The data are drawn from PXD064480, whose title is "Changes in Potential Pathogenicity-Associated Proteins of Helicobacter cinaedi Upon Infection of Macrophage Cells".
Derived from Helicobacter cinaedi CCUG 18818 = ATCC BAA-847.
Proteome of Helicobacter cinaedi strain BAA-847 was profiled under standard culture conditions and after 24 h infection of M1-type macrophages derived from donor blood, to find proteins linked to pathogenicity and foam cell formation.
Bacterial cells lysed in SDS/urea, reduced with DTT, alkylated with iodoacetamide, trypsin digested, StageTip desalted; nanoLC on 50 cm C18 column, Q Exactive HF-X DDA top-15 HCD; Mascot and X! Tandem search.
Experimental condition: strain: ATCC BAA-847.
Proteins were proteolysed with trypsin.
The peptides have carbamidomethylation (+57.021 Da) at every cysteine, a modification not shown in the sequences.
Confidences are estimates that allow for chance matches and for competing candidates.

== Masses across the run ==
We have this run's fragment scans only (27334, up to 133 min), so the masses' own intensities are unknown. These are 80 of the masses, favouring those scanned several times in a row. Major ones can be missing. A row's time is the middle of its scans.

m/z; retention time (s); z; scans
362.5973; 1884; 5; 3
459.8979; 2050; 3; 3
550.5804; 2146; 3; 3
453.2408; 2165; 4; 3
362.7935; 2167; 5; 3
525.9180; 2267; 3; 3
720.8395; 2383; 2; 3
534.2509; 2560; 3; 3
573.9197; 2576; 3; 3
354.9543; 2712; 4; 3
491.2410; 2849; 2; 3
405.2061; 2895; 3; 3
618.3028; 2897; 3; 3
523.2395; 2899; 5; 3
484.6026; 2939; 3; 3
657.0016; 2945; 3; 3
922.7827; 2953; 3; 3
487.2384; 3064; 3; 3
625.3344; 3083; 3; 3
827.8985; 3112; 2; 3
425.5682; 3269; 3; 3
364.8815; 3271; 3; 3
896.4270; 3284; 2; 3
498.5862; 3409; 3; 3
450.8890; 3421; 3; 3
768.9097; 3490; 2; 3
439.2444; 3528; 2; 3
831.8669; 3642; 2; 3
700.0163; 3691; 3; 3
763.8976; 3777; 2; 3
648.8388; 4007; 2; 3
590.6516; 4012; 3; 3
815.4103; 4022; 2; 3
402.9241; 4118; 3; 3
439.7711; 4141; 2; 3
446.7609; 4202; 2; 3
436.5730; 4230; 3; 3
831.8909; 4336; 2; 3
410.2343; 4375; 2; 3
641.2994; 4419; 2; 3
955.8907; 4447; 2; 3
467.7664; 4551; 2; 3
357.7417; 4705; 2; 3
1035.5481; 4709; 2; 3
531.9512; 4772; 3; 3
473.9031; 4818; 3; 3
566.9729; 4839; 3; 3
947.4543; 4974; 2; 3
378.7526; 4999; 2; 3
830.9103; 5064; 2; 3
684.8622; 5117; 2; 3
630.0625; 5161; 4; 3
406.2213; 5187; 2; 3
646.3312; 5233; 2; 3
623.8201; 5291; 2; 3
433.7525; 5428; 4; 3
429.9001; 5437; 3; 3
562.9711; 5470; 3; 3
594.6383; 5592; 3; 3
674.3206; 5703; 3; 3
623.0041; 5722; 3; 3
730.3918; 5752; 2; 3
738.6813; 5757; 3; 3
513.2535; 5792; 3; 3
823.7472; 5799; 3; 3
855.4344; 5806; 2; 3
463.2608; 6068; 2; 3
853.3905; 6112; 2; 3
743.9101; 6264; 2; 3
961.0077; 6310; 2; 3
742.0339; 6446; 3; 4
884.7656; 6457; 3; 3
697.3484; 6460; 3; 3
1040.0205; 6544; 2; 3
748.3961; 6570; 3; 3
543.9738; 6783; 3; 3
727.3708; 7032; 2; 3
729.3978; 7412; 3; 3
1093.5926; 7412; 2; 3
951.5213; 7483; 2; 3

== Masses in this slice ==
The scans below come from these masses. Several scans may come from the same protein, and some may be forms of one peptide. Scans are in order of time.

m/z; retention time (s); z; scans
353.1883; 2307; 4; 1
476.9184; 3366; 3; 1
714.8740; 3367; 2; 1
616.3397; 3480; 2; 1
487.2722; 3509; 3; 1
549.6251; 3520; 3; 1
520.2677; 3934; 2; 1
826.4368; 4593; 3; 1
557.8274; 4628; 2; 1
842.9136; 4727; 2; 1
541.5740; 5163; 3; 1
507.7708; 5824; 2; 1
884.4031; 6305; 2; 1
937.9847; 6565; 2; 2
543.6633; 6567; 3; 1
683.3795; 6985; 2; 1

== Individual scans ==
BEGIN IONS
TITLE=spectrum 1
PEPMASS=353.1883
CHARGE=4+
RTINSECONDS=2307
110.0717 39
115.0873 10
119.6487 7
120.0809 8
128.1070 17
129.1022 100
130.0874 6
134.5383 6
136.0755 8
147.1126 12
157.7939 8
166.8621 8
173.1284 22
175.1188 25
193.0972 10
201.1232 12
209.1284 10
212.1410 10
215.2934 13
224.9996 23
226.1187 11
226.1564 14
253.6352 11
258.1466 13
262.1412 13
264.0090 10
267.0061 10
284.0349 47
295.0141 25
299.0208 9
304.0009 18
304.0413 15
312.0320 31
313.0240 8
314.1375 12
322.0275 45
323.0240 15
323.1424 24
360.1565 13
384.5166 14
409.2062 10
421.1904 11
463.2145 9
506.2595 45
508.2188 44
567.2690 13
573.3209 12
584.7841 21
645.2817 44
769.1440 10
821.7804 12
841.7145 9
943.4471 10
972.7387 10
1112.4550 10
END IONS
Candidate sequences:
1) LKPQNALHSMDR 0.99
From: Type III restriction enzyme R protein (HCBAA847_0064, A0AAI8ML55)
What each peak is: {"110.0717": "Imm-H", "175.1188": "y1", "314.1375": "y5-H2O++", "323.1424": "y5++", "421.1904": "y3", "463.2145": "y8-H2O++", "508.2188": "y4", "584.7841": "y10++", "645.2817": "y5", "943.4471": "y8"}

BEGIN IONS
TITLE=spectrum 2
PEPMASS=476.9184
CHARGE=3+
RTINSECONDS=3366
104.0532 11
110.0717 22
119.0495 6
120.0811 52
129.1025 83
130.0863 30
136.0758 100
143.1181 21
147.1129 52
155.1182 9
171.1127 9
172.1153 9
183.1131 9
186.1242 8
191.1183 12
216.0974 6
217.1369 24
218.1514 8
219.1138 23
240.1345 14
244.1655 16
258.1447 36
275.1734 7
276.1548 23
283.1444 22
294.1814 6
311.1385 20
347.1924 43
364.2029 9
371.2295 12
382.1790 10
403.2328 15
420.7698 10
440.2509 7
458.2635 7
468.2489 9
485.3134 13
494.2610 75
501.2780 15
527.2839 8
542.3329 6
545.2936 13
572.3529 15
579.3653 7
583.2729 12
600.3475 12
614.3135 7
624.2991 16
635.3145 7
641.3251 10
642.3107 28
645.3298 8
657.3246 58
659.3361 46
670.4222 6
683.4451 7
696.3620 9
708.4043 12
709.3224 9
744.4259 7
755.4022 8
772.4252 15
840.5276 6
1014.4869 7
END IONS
Candidate sequences:
1) KLESSNIYFAEK 0.99
From: Type III restriction enzyme R protein (HCBAA847_0064, A0AAI8ML55)
What each peak is: {"120.0811": "Imm-F", "129.1025": "y1-H2O", "130.0863": "y1-NH3", "136.0758": "Imm-Y", "147.1129": "y1", "191.1183": "int. FA-CO", "219.1138": "int. FA", "258.1447": "y2-H2O", "276.1548": "y2", "283.1444": "int. YF-CO", "311.1385": "int. YF", "347.1924": "y3", "371.2295": "b3", "382.1790": "int. YFA", "440.2509": "b4-H2O", "458.2635": "b4", "468.2489": "b8++", "494.2610": "y4", "527.2839": "b5-H2O", "545.2936": "b5", "641.3251": "b6-H2O", "642.3107": "b6-NH3", "657.3246": "y5", "659.3361": "b6", "744.4259": "a7", "772.4252": "b7"}

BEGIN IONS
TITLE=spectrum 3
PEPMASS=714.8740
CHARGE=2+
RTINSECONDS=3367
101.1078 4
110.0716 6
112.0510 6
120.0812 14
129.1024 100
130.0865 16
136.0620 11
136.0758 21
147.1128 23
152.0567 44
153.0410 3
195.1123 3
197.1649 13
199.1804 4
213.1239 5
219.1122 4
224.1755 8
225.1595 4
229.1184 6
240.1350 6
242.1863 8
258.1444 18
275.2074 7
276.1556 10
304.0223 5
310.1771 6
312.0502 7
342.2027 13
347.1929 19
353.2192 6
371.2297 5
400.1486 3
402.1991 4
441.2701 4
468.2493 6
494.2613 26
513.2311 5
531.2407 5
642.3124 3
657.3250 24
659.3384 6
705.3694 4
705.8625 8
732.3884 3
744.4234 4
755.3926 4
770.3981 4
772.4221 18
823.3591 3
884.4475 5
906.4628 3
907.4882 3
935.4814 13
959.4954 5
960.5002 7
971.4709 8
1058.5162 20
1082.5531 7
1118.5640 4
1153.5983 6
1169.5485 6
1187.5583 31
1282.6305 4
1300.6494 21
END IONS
Same neutral mass as scan 2, at another charge and at about the same time. Shared peaks include scan 2's b6, b7, b8++, y1, y2, y3, y4 and y5.
Candidate sequences:
1) KLESSNIYFAEK 0.99
From: Type III restriction enzyme R protein (HCBAA847_0064, A0AAI8ML55)
What each peak is: {"101.1078": "a1", "120.0812": "Imm-F", "129.1024": "y1-H2O", "130.0865": "y1-NH3", "136.0758": "Imm-Y", "147.1128": "y1", "219.1122": "int. FA", "224.1755": "b2-H2O", "225.1595": "b2-NH3", "242.1863": "b2", "258.1444": "y2-H2O", "276.1556": "y2", "347.1929": "y3", "353.2192": "b3-H2O", "371.2297": "b3", "402.1991": "int. SSNI", "468.2493": "b8++", "494.2613": "y4", "642.3124": "b6-NH3", "657.3250": "y5", "659.3384": "b6", "705.8625": "precursor-H2O++", "744.4234": "a7", "755.3926": "b7-NH3", "772.4221": "b7", "884.4475": "y7", "907.4882": "a8", "935.4814": "b8", "1058.5162": "y9", "1082.5531": "b9", "1153.5983": "b10", "1169.5485": "y10-H2O", "1187.5583": "y10", "1282.6305": "b11", "1300.6494": "y11"}

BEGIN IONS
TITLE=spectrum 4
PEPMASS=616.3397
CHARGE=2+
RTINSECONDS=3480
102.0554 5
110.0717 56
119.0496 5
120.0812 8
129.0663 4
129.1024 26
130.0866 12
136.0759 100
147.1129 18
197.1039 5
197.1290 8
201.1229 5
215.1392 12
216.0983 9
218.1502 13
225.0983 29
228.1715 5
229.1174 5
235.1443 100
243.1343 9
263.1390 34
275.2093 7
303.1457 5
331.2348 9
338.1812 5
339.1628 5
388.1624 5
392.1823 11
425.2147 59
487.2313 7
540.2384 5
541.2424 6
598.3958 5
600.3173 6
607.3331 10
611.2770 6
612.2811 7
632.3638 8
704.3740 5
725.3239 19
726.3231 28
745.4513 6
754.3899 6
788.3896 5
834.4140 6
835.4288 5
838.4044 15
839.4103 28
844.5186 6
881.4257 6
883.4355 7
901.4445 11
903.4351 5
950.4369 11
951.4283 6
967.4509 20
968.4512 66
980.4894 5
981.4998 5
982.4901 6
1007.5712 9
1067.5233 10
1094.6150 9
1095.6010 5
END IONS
Candidate sequences:
1) HSYVITAELAK 0.99
From: Type III restriction enzyme R protein (HCBAA847_0064, A0AAI8ML55)
What each peak is: {"102.0554": "Imm-E", "110.0717": "Imm-H", "129.1024": "y1-H2O", "130.0866": "y1-NH3", "136.0759": "Imm-Y", "147.1129": "y1", "197.1039": "a2", "201.1229": "y2-NH3", "218.1502": "y2", "225.0983": "b2", "331.2348": "y3", "388.1624": "b3", "487.2313": "b4", "600.3173": "b5", "607.3331": "precursor-H2O++", "632.3638": "y6", "745.4513": "y7", "754.3899": "b7-H2O", "844.5186": "y8", "883.4355": "b8-H2O", "901.4445": "b8", "1007.5712": "y9", "1094.6150": "y10"}

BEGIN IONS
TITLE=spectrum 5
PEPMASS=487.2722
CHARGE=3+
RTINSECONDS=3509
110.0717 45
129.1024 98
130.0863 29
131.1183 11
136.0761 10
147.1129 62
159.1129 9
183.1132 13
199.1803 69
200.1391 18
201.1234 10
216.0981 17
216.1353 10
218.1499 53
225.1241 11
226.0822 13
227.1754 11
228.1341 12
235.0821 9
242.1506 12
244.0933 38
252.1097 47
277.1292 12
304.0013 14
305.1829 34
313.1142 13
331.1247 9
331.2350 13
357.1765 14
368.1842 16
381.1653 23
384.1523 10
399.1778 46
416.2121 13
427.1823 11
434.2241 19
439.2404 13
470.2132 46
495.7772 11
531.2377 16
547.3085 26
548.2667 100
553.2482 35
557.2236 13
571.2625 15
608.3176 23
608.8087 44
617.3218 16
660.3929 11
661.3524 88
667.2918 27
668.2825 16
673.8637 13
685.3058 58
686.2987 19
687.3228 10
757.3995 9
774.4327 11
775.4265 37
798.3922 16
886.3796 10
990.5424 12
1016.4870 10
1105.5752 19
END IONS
Candidate sequences:
1) ILQDSKDISEIAK 0.99
From: Type III restriction enzyme R protein (HCBAA847_0064, A0AAI8ML55)
What each peak is: {"129.1024": "y1-H2O", "130.0863": "y1-NH3", "147.1129": "y1", "199.1803": "a2", "200.1391": "y2-H2O", "201.1234": "y2-NH3", "218.1499": "y2", "227.1754": "b2", "313.1142": "int. QDS-H2O", "331.1247": "int. QDS", "331.2350": "y3", "357.1765": "int. LQD", "495.7772": "y9++", "547.3085": "y5", "608.3176": "y11-H2O++", "608.8087": "y11-NH3++", "617.3218": "y11++", "660.3929": "y6", "673.8637": "y12++", "775.4265": "y7", "990.5424": "y9", "1105.5752": "y10"}
Probably co-isolated: HNFATNIINESAK (3+), giving b2 252.1097, y3 305.1829, b3 399.1778, y4 434.2241, b4 470.2132, y5 548.2667, b5 571.2625, y6 661.3524, b6 685.3058, y7 774.4327, b7 798.3922

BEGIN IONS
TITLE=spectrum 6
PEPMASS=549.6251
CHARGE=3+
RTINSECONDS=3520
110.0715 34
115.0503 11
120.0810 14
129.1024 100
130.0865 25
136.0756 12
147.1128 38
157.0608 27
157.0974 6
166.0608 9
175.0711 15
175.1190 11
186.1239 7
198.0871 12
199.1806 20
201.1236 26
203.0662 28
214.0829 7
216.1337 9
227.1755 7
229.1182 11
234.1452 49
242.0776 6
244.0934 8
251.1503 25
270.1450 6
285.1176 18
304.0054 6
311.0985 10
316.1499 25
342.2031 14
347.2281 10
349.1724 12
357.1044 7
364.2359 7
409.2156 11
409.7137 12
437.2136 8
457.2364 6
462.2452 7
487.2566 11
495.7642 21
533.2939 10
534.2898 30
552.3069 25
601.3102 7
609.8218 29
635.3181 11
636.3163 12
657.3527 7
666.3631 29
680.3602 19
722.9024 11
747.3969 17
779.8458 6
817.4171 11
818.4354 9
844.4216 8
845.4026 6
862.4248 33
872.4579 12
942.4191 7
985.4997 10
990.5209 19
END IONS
Candidate sequences:
1) SDLLDIKDNVGKDSK 0.99
From: Type III restriction enzyme R protein (HCBAA847_0064, A0AAI8ML55)
What each peak is: {"129.1024": "y1-H2O", "130.0865": "y1-NH3", "147.1128": "y1", "157.0974": "int. VG", "175.0711": "a2", "186.1239": "int. GK", "199.1806": "int. LL-CO", "201.1236": "int. DL-CO", "203.0662": "b2", "216.1337": "y2-H2O", "227.1755": "int. LL", "229.1182": "int. DL", "234.1452": "y2", "316.1499": "b3", "342.2031": "int. DLL", "349.1724": "y3", "487.2566": "y9-NH3++", "495.7642": "y9++", "534.2898": "y5", "552.3069": "y10++", "601.3102": "y11-NH3++", "609.8218": "y11++", "657.3527": "b6", "666.3631": "y12++", "722.9024": "y13++", "747.3969": "y7", "844.4216": "y8-H2O", "845.4026": "y8-NH3", "862.4248": "y8", "990.5209": "y9"}

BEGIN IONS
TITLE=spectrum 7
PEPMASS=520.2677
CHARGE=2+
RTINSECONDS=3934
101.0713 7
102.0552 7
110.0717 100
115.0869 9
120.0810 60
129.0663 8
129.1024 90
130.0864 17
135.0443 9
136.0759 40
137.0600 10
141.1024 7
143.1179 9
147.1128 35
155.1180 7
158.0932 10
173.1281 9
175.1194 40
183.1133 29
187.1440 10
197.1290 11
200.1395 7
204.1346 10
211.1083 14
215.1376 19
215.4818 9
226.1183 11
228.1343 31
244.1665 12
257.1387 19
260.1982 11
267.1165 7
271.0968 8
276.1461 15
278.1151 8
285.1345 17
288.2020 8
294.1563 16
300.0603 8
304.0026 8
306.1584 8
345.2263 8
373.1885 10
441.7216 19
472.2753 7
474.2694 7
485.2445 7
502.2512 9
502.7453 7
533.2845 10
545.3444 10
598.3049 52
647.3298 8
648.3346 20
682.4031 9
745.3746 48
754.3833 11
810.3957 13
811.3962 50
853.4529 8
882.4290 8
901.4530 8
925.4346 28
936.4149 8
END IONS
Candidate sequences:
1) LNYNNLMR isolated at M+2 0.99
From: Type III restriction enzyme R protein (HCBAA847_0064, A0AAI8ML55)
What each peak is: {"136.0759": "Imm-Y", "158.0932": "y1-NH3", "175.1194": "y1", "200.1395": "a2", "211.1083": "b2-NH3", "228.1343": "b2", "306.1584": "y2", "373.1885": "b3-H2O", "533.2845": "y4", "647.3298": "y5", "648.3346": "y5 isotope", "810.3957": "y6", "811.3962": "y6 isotope"}

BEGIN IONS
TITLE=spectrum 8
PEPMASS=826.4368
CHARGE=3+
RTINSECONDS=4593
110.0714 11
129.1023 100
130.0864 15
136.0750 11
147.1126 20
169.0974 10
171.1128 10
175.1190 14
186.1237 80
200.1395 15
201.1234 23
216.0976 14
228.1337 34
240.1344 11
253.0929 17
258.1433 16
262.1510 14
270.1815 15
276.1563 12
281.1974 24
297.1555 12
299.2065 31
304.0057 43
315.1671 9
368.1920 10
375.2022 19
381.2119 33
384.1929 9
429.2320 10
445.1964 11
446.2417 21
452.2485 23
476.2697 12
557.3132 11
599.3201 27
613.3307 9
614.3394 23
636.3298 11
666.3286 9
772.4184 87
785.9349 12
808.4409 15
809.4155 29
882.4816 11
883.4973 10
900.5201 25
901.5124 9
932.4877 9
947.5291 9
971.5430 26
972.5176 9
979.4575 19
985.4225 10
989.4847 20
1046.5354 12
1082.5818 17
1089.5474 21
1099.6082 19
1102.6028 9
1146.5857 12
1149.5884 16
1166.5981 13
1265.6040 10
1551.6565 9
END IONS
Candidate sequences:
1) GKISLDEYTEQIQAKPAQSIEK isolated at M+1 0.99
From: Type III restriction enzyme R protein (HCBAA847_0064, A0AAI8ML55)
What each peak is: {"129.1023": "y1-H2O", "130.0864": "y1-NH3", "136.0750": "Imm-Y", "147.1126": "y1", "169.0974": "b2-NH3", "186.1237": "b2", "258.1433": "y2-H2O", "276.1563": "y2", "281.1974": "b3-H2O", "297.1555": "int. PAQ", "299.2065": "b3", "429.2320": "int. ISLD", "476.2697": "y4", "772.4184": "y7", "785.9349": "y14++", "883.4973": "y8-NH3", "900.5201": "y8", "971.5430": "y9", "989.4847": "y17++", "1082.5818": "y10-NH3", "1089.5474": "y19++", "1099.6082": "y10"}

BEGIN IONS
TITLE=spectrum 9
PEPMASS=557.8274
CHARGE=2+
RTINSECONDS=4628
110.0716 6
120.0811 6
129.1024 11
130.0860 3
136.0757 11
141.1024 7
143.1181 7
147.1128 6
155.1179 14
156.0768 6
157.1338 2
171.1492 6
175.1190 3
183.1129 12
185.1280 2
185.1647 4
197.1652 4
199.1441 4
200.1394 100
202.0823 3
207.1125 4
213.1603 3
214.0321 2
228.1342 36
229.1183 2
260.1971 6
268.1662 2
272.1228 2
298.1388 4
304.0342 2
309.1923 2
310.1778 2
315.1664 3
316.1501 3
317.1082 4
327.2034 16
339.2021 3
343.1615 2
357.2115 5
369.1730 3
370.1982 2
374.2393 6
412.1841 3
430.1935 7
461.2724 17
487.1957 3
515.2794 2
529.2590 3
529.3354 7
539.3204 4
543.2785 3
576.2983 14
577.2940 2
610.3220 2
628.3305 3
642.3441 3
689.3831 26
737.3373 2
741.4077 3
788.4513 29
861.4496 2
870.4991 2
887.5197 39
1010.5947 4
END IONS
Candidate sequences:
1) NIVVLDSNLK 0.99
From: Type III restriction enzyme R protein (HCBAA847_0064, A0AAI8ML55)
What each peak is: {"129.1024": "y1-H2O", "130.0860": "y1-NH3", "147.1128": "y1", "171.1492": "int. VV-CO", "185.1647": "int. IV-CO", "199.1441": "int. VV", "200.1394": "a2", "202.0823": "int. SN", "213.1603": "int. IV", "228.1342": "b2", "229.1183": "int. LD", "260.1971": "y2", "298.1388": "int. LDS-H2O", "309.1923": "b3-H2O", "310.1778": "b3-NH3", "315.1664": "int. SNL", "316.1501": "int. LDS", "317.1082": "int. DSN", "327.2034": "b3", "357.2115": "y3-NH3", "374.2393": "y3", "430.1935": "int. LDSN", "461.2724": "y4", "576.2983": "y5", "689.3831": "y6", "741.4077": "b7", "788.4513": "y7", "870.4991": "y8-NH3", "887.5197": "y8"}

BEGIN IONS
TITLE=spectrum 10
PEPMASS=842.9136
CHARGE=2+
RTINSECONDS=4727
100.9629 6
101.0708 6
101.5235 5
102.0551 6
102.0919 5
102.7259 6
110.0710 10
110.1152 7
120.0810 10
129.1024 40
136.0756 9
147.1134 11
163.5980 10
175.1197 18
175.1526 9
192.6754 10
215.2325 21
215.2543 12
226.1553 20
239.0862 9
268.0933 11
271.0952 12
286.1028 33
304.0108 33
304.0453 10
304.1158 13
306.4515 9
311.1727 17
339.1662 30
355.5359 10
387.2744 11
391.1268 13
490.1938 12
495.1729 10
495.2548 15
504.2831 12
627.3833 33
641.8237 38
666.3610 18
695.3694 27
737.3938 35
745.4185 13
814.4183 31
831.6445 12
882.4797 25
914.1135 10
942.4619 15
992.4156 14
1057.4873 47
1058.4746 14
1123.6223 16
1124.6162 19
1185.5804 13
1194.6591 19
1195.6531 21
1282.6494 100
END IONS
Candidate sequences:
1) ESSVPKDFEGYIASR 0.99
From: Type III restriction enzyme R protein (HCBAA847_0064, A0AAI8ML55)
What each peak is: {"102.0551": "a1", "120.0810": "Imm-F", "136.0756": "Imm-Y", "175.1197": "y1", "286.1028": "b3-H2O", "304.1158": "b3", "641.8237": "y11++", "666.3610": "y6", "942.4619": "y8", "1057.4873": "y9", "1058.4746": "b10-H2O", "1185.5804": "y10", "1282.6494": "y11"}

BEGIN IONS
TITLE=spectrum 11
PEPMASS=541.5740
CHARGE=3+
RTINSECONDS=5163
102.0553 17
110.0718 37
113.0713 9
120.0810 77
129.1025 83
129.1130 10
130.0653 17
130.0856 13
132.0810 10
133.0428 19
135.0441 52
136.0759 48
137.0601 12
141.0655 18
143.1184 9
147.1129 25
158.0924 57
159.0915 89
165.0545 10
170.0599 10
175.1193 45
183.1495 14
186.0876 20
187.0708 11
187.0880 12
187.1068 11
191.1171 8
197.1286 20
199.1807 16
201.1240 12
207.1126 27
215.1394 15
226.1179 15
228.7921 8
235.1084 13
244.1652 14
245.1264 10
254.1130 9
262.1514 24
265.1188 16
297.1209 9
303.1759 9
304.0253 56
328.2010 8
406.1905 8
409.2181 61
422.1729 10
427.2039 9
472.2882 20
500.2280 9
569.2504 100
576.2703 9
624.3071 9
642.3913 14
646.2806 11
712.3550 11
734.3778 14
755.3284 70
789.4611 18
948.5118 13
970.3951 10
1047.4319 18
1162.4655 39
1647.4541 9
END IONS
Candidate sequences:
1) NAFKDYEWCFSR 0.99
From: Type III restriction enzyme R protein (HCBAA847_0064, A0AAI8ML55)
What each peak is: {"102.0553": "Imm-E", "120.0810": "Imm-F", "129.1130": "Imm-R", "133.0428": "Imm-C(cam)", "136.0759": "Imm-Y", "158.0924": "a2", "159.0915": "Imm-W", "175.1193": "y1", "186.0876": "b2", "207.1126": "int. FS-CO", "235.1084": "int. FS", "245.1264": "y2-NH3", "262.1514": "y2", "409.2181": "y3", "569.2504": "y4", "576.2703": "b5", "755.3284": "y5", "1047.4319": "y7", "1162.4655": "y8"}

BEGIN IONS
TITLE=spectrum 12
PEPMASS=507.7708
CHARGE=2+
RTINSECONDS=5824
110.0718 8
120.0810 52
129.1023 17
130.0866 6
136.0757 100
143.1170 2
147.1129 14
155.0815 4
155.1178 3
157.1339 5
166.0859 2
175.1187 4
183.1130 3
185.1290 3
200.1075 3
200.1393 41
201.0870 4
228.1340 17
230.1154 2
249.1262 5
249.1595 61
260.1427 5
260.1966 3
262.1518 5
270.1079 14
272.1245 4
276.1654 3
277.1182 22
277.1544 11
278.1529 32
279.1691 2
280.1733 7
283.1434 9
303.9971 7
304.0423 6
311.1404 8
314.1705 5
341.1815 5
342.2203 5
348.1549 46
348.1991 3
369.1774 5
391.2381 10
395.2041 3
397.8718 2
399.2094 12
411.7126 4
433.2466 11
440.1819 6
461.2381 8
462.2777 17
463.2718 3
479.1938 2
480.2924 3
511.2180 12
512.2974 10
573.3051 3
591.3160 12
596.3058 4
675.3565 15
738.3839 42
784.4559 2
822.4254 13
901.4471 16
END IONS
Candidate sequences:
1) LYFEAIMK 0.99
From: Type III restriction enzyme R protein (HCBAA847_0064, A0AAI8ML55)
What each peak is: {"120.0810": "Imm-F", "129.1023": "y1-H2O", "130.0866": "y1-NH3", "136.0757": "Imm-Y", "147.1129": "y1", "157.1339": "int. AI-CO", "185.1290": "int. AI", "201.0870": "int. EA", "249.1595": "a2", "260.1427": "y2-H2O", "277.1182": "int. FE", "277.1544": "b2", "278.1529": "y2", "283.1434": "int. YF-CO", "311.1404": "int. YF", "314.1705": "int. EAI", "348.1549": "int. FEA", "391.2381": "y3", "440.1819": "int. YFE", "461.2381": "int. FEAI", "462.2777": "y4", "511.2180": "int. YFEA", "573.3051": "y5-H2O", "591.3160": "y5", "738.3839": "y6", "901.4471": "y7"}

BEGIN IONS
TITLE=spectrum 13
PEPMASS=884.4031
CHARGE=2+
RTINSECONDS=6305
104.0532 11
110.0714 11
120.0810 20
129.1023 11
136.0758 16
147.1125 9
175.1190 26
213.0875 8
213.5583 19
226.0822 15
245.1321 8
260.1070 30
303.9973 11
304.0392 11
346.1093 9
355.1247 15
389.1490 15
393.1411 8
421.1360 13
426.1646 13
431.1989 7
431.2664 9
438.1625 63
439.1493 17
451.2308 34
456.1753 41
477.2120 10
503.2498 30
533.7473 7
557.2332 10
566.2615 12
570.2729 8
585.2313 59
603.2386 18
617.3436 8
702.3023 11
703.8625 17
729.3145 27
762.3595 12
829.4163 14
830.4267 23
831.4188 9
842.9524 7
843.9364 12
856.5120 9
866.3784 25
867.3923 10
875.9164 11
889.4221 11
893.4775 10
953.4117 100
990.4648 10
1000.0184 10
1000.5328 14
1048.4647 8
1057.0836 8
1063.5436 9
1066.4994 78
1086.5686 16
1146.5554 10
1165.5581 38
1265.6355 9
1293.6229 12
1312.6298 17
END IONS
Candidate sequences:
1) (-17.03)-QNETFVISHYDFER 0.99
From: Type III restriction enzyme R protein (HCBAA847_0064, A0AAI8ML55)
What each peak is: {"110.0714": "Imm-H", "120.0810": "Imm-F", "136.0758": "Imm-Y", "175.1190": "y1", "226.0822": "b2", "355.1247": "b3", "426.1646": "int. YDF", "438.1625": "b4-H2O", "439.1493": "b4-NH3", "451.2308": "y3", "456.1753": "b4", "477.2120": "y7++", "533.7473": "y8++", "566.2615": "y4", "585.2313": "b5-H2O", "603.2386": "b5", "702.3023": "b6", "729.3145": "y5", "866.3784": "y6", "953.4117": "y7", "1048.4647": "y8-H2O", "1066.4994": "y8", "1165.5581": "y9", "1312.6298": "y10"}

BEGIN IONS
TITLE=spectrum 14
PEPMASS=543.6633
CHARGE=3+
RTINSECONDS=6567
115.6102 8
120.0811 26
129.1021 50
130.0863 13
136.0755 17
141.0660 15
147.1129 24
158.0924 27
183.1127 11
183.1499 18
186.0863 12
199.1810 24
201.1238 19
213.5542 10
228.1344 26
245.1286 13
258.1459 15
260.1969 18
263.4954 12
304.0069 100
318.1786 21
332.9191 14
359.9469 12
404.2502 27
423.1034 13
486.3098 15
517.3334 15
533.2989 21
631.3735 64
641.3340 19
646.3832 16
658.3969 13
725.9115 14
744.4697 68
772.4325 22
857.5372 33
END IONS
Candidate sequences:
1) NATKPFLLLNIGSIK 0.99
From: Type III restriction enzyme R protein (HCBAA847_0064, A0AAI8ML55)
What each peak is: {"120.0811": "Imm-F", "129.1021": "y1-H2O", "130.0863": "y1-NH3", "147.1129": "y1", "158.0924": "a2", "183.1127": "int. SI-H2O", "186.0863": "b2", "201.1238": "int. SI", "228.1344": "int. LN", "245.1286": "int. PF", "258.1459": "int. IGS", "260.1969": "y2", "404.2502": "y4", "486.3098": "int. KPFL", "517.3334": "y5", "631.3735": "y6", "641.3340": "b6-H2O", "744.4697": "y7", "772.4325": "b7", "857.5372": "y8"}

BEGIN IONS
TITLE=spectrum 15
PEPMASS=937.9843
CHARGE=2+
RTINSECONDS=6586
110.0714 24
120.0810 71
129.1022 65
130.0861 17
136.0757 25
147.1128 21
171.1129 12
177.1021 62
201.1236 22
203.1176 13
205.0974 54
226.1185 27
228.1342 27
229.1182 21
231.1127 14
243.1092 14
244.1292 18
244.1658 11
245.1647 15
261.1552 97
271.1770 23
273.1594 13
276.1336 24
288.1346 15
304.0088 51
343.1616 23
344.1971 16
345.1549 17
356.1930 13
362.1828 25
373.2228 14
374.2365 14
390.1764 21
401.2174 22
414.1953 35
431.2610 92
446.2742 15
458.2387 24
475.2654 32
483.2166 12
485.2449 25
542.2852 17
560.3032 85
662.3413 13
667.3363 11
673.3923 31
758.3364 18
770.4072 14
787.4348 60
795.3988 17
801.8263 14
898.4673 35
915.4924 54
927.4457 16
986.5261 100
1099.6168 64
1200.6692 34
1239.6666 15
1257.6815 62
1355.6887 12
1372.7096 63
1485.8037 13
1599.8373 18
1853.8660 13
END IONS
Candidate sequences: unknown

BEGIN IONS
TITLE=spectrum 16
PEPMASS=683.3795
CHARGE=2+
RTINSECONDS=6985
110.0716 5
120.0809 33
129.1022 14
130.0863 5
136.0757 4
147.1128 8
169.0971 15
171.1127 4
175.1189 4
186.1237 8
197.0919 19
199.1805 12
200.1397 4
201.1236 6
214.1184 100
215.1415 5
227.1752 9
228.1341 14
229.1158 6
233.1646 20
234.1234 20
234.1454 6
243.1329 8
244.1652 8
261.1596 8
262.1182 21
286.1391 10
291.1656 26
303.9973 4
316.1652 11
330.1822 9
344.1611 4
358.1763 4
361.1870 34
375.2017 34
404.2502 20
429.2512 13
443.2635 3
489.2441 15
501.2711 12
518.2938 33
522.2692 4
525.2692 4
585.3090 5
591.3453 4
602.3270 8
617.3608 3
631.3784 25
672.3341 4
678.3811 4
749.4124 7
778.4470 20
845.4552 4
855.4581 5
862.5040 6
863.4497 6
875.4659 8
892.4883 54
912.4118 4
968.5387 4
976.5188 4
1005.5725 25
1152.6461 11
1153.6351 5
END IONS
Candidate sequences:
1) VNFINFINIGSK 0.99
From: Type III restriction enzyme R protein (HCBAA847_0064, A0AAI8ML55)
What each peak is: {"120.0809": "Imm-F", "129.1022": "y1-H2O", "130.0863": "y1-NH3", "147.1128": "y1", "171.1127": "int. IG", "186.1237": "a2", "197.0919": "b2-NH3", "200.1397": "int. IN-CO", "214.1184": "b2", "228.1341": "int. IN", "233.1646": "int. FI-CO", "234.1234": "int. NF-CO", "234.1454": "y2", "261.1596": "int. FI", "262.1182": "int. NF", "291.1656": "y3", "344.1611": "b3-NH3", "361.1870": "b3", "375.2017": "int. NFI", "404.2502": "y4", "489.2441": "int. NFIN", "501.2711": "y5-NH3", "518.2938": "y5", "522.2692": "int. FINF", "631.3784": "y6", "778.4470": "y7", "875.4659": "y8-NH3", "892.4883": "y8", "1005.5725": "y9", "1152.6461": "y10"}

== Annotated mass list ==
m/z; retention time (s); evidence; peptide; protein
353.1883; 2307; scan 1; LKPQNALHSMDR; Type III restriction enzyme R protein (A0AAI8ML55)
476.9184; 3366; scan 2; KLESSNIYFAEK; Type III restriction enzyme R protein (A0AAI8ML55)
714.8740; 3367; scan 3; KLESSNIYFAEK; Type III restriction enzyme R protein (A0AAI8ML55)
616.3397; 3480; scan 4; HSYVITAELAK; Type III restriction enzyme R protein (A0AAI8ML55)
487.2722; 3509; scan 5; ILQDSKDISEIAK; Type III restriction enzyme R protein (A0AAI8ML55)
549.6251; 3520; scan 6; SDLLDIKDNVGKDSK; Type III restriction enzyme R protein (A0AAI8ML55)
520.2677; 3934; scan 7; LNYNNLMR isolated at M+2; Type III restriction enzyme R protein (A0AAI8ML55)
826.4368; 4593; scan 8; GKISLDEYTEQIQAKPAQSIEK isolated at M+1; Type III restriction enzyme R protein (A0AAI8ML55)
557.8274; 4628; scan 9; NIVVLDSNLK; Type III restriction enzyme R protein (A0AAI8ML55)
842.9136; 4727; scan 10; ESSVPKDFEGYIASR; Type III restriction enzyme R protein (A0AAI8ML55)
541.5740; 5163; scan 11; NAFKDYEWCFSR; Type III restriction enzyme R protein (A0AAI8ML55)
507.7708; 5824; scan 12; LYFEAIMK; Type III restriction enzyme R protein (A0AAI8ML55)
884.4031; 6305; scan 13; (-17.03)-QNETFVISHYDFER; Type III restriction enzyme R protein (A0AAI8ML55)
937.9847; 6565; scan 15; not assigned; -
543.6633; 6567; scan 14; NATKPFLLLNIGSIK; Type III restriction enzyme R protein (A0AAI8ML55)
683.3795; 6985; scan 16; VNFINFINIGSK; Type III restriction enzyme R protein (A0AAI8ML55)

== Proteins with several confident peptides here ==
- Scans 1, 2, 3, 4, 5, 6, 7, 8, 9, 10, 11, 12, 13, 14 and 16: 14 peptides of Type III restriction enzyme R protein (HCBAA847_0064, A0AAI8ML55). These scans cover residues 181-195, 199-206, 281-290, 354-374, 379-390, 439-453, 504-515, 614-627, 680-691, 757-789, 832-843 and 931-945 of its 951 residues.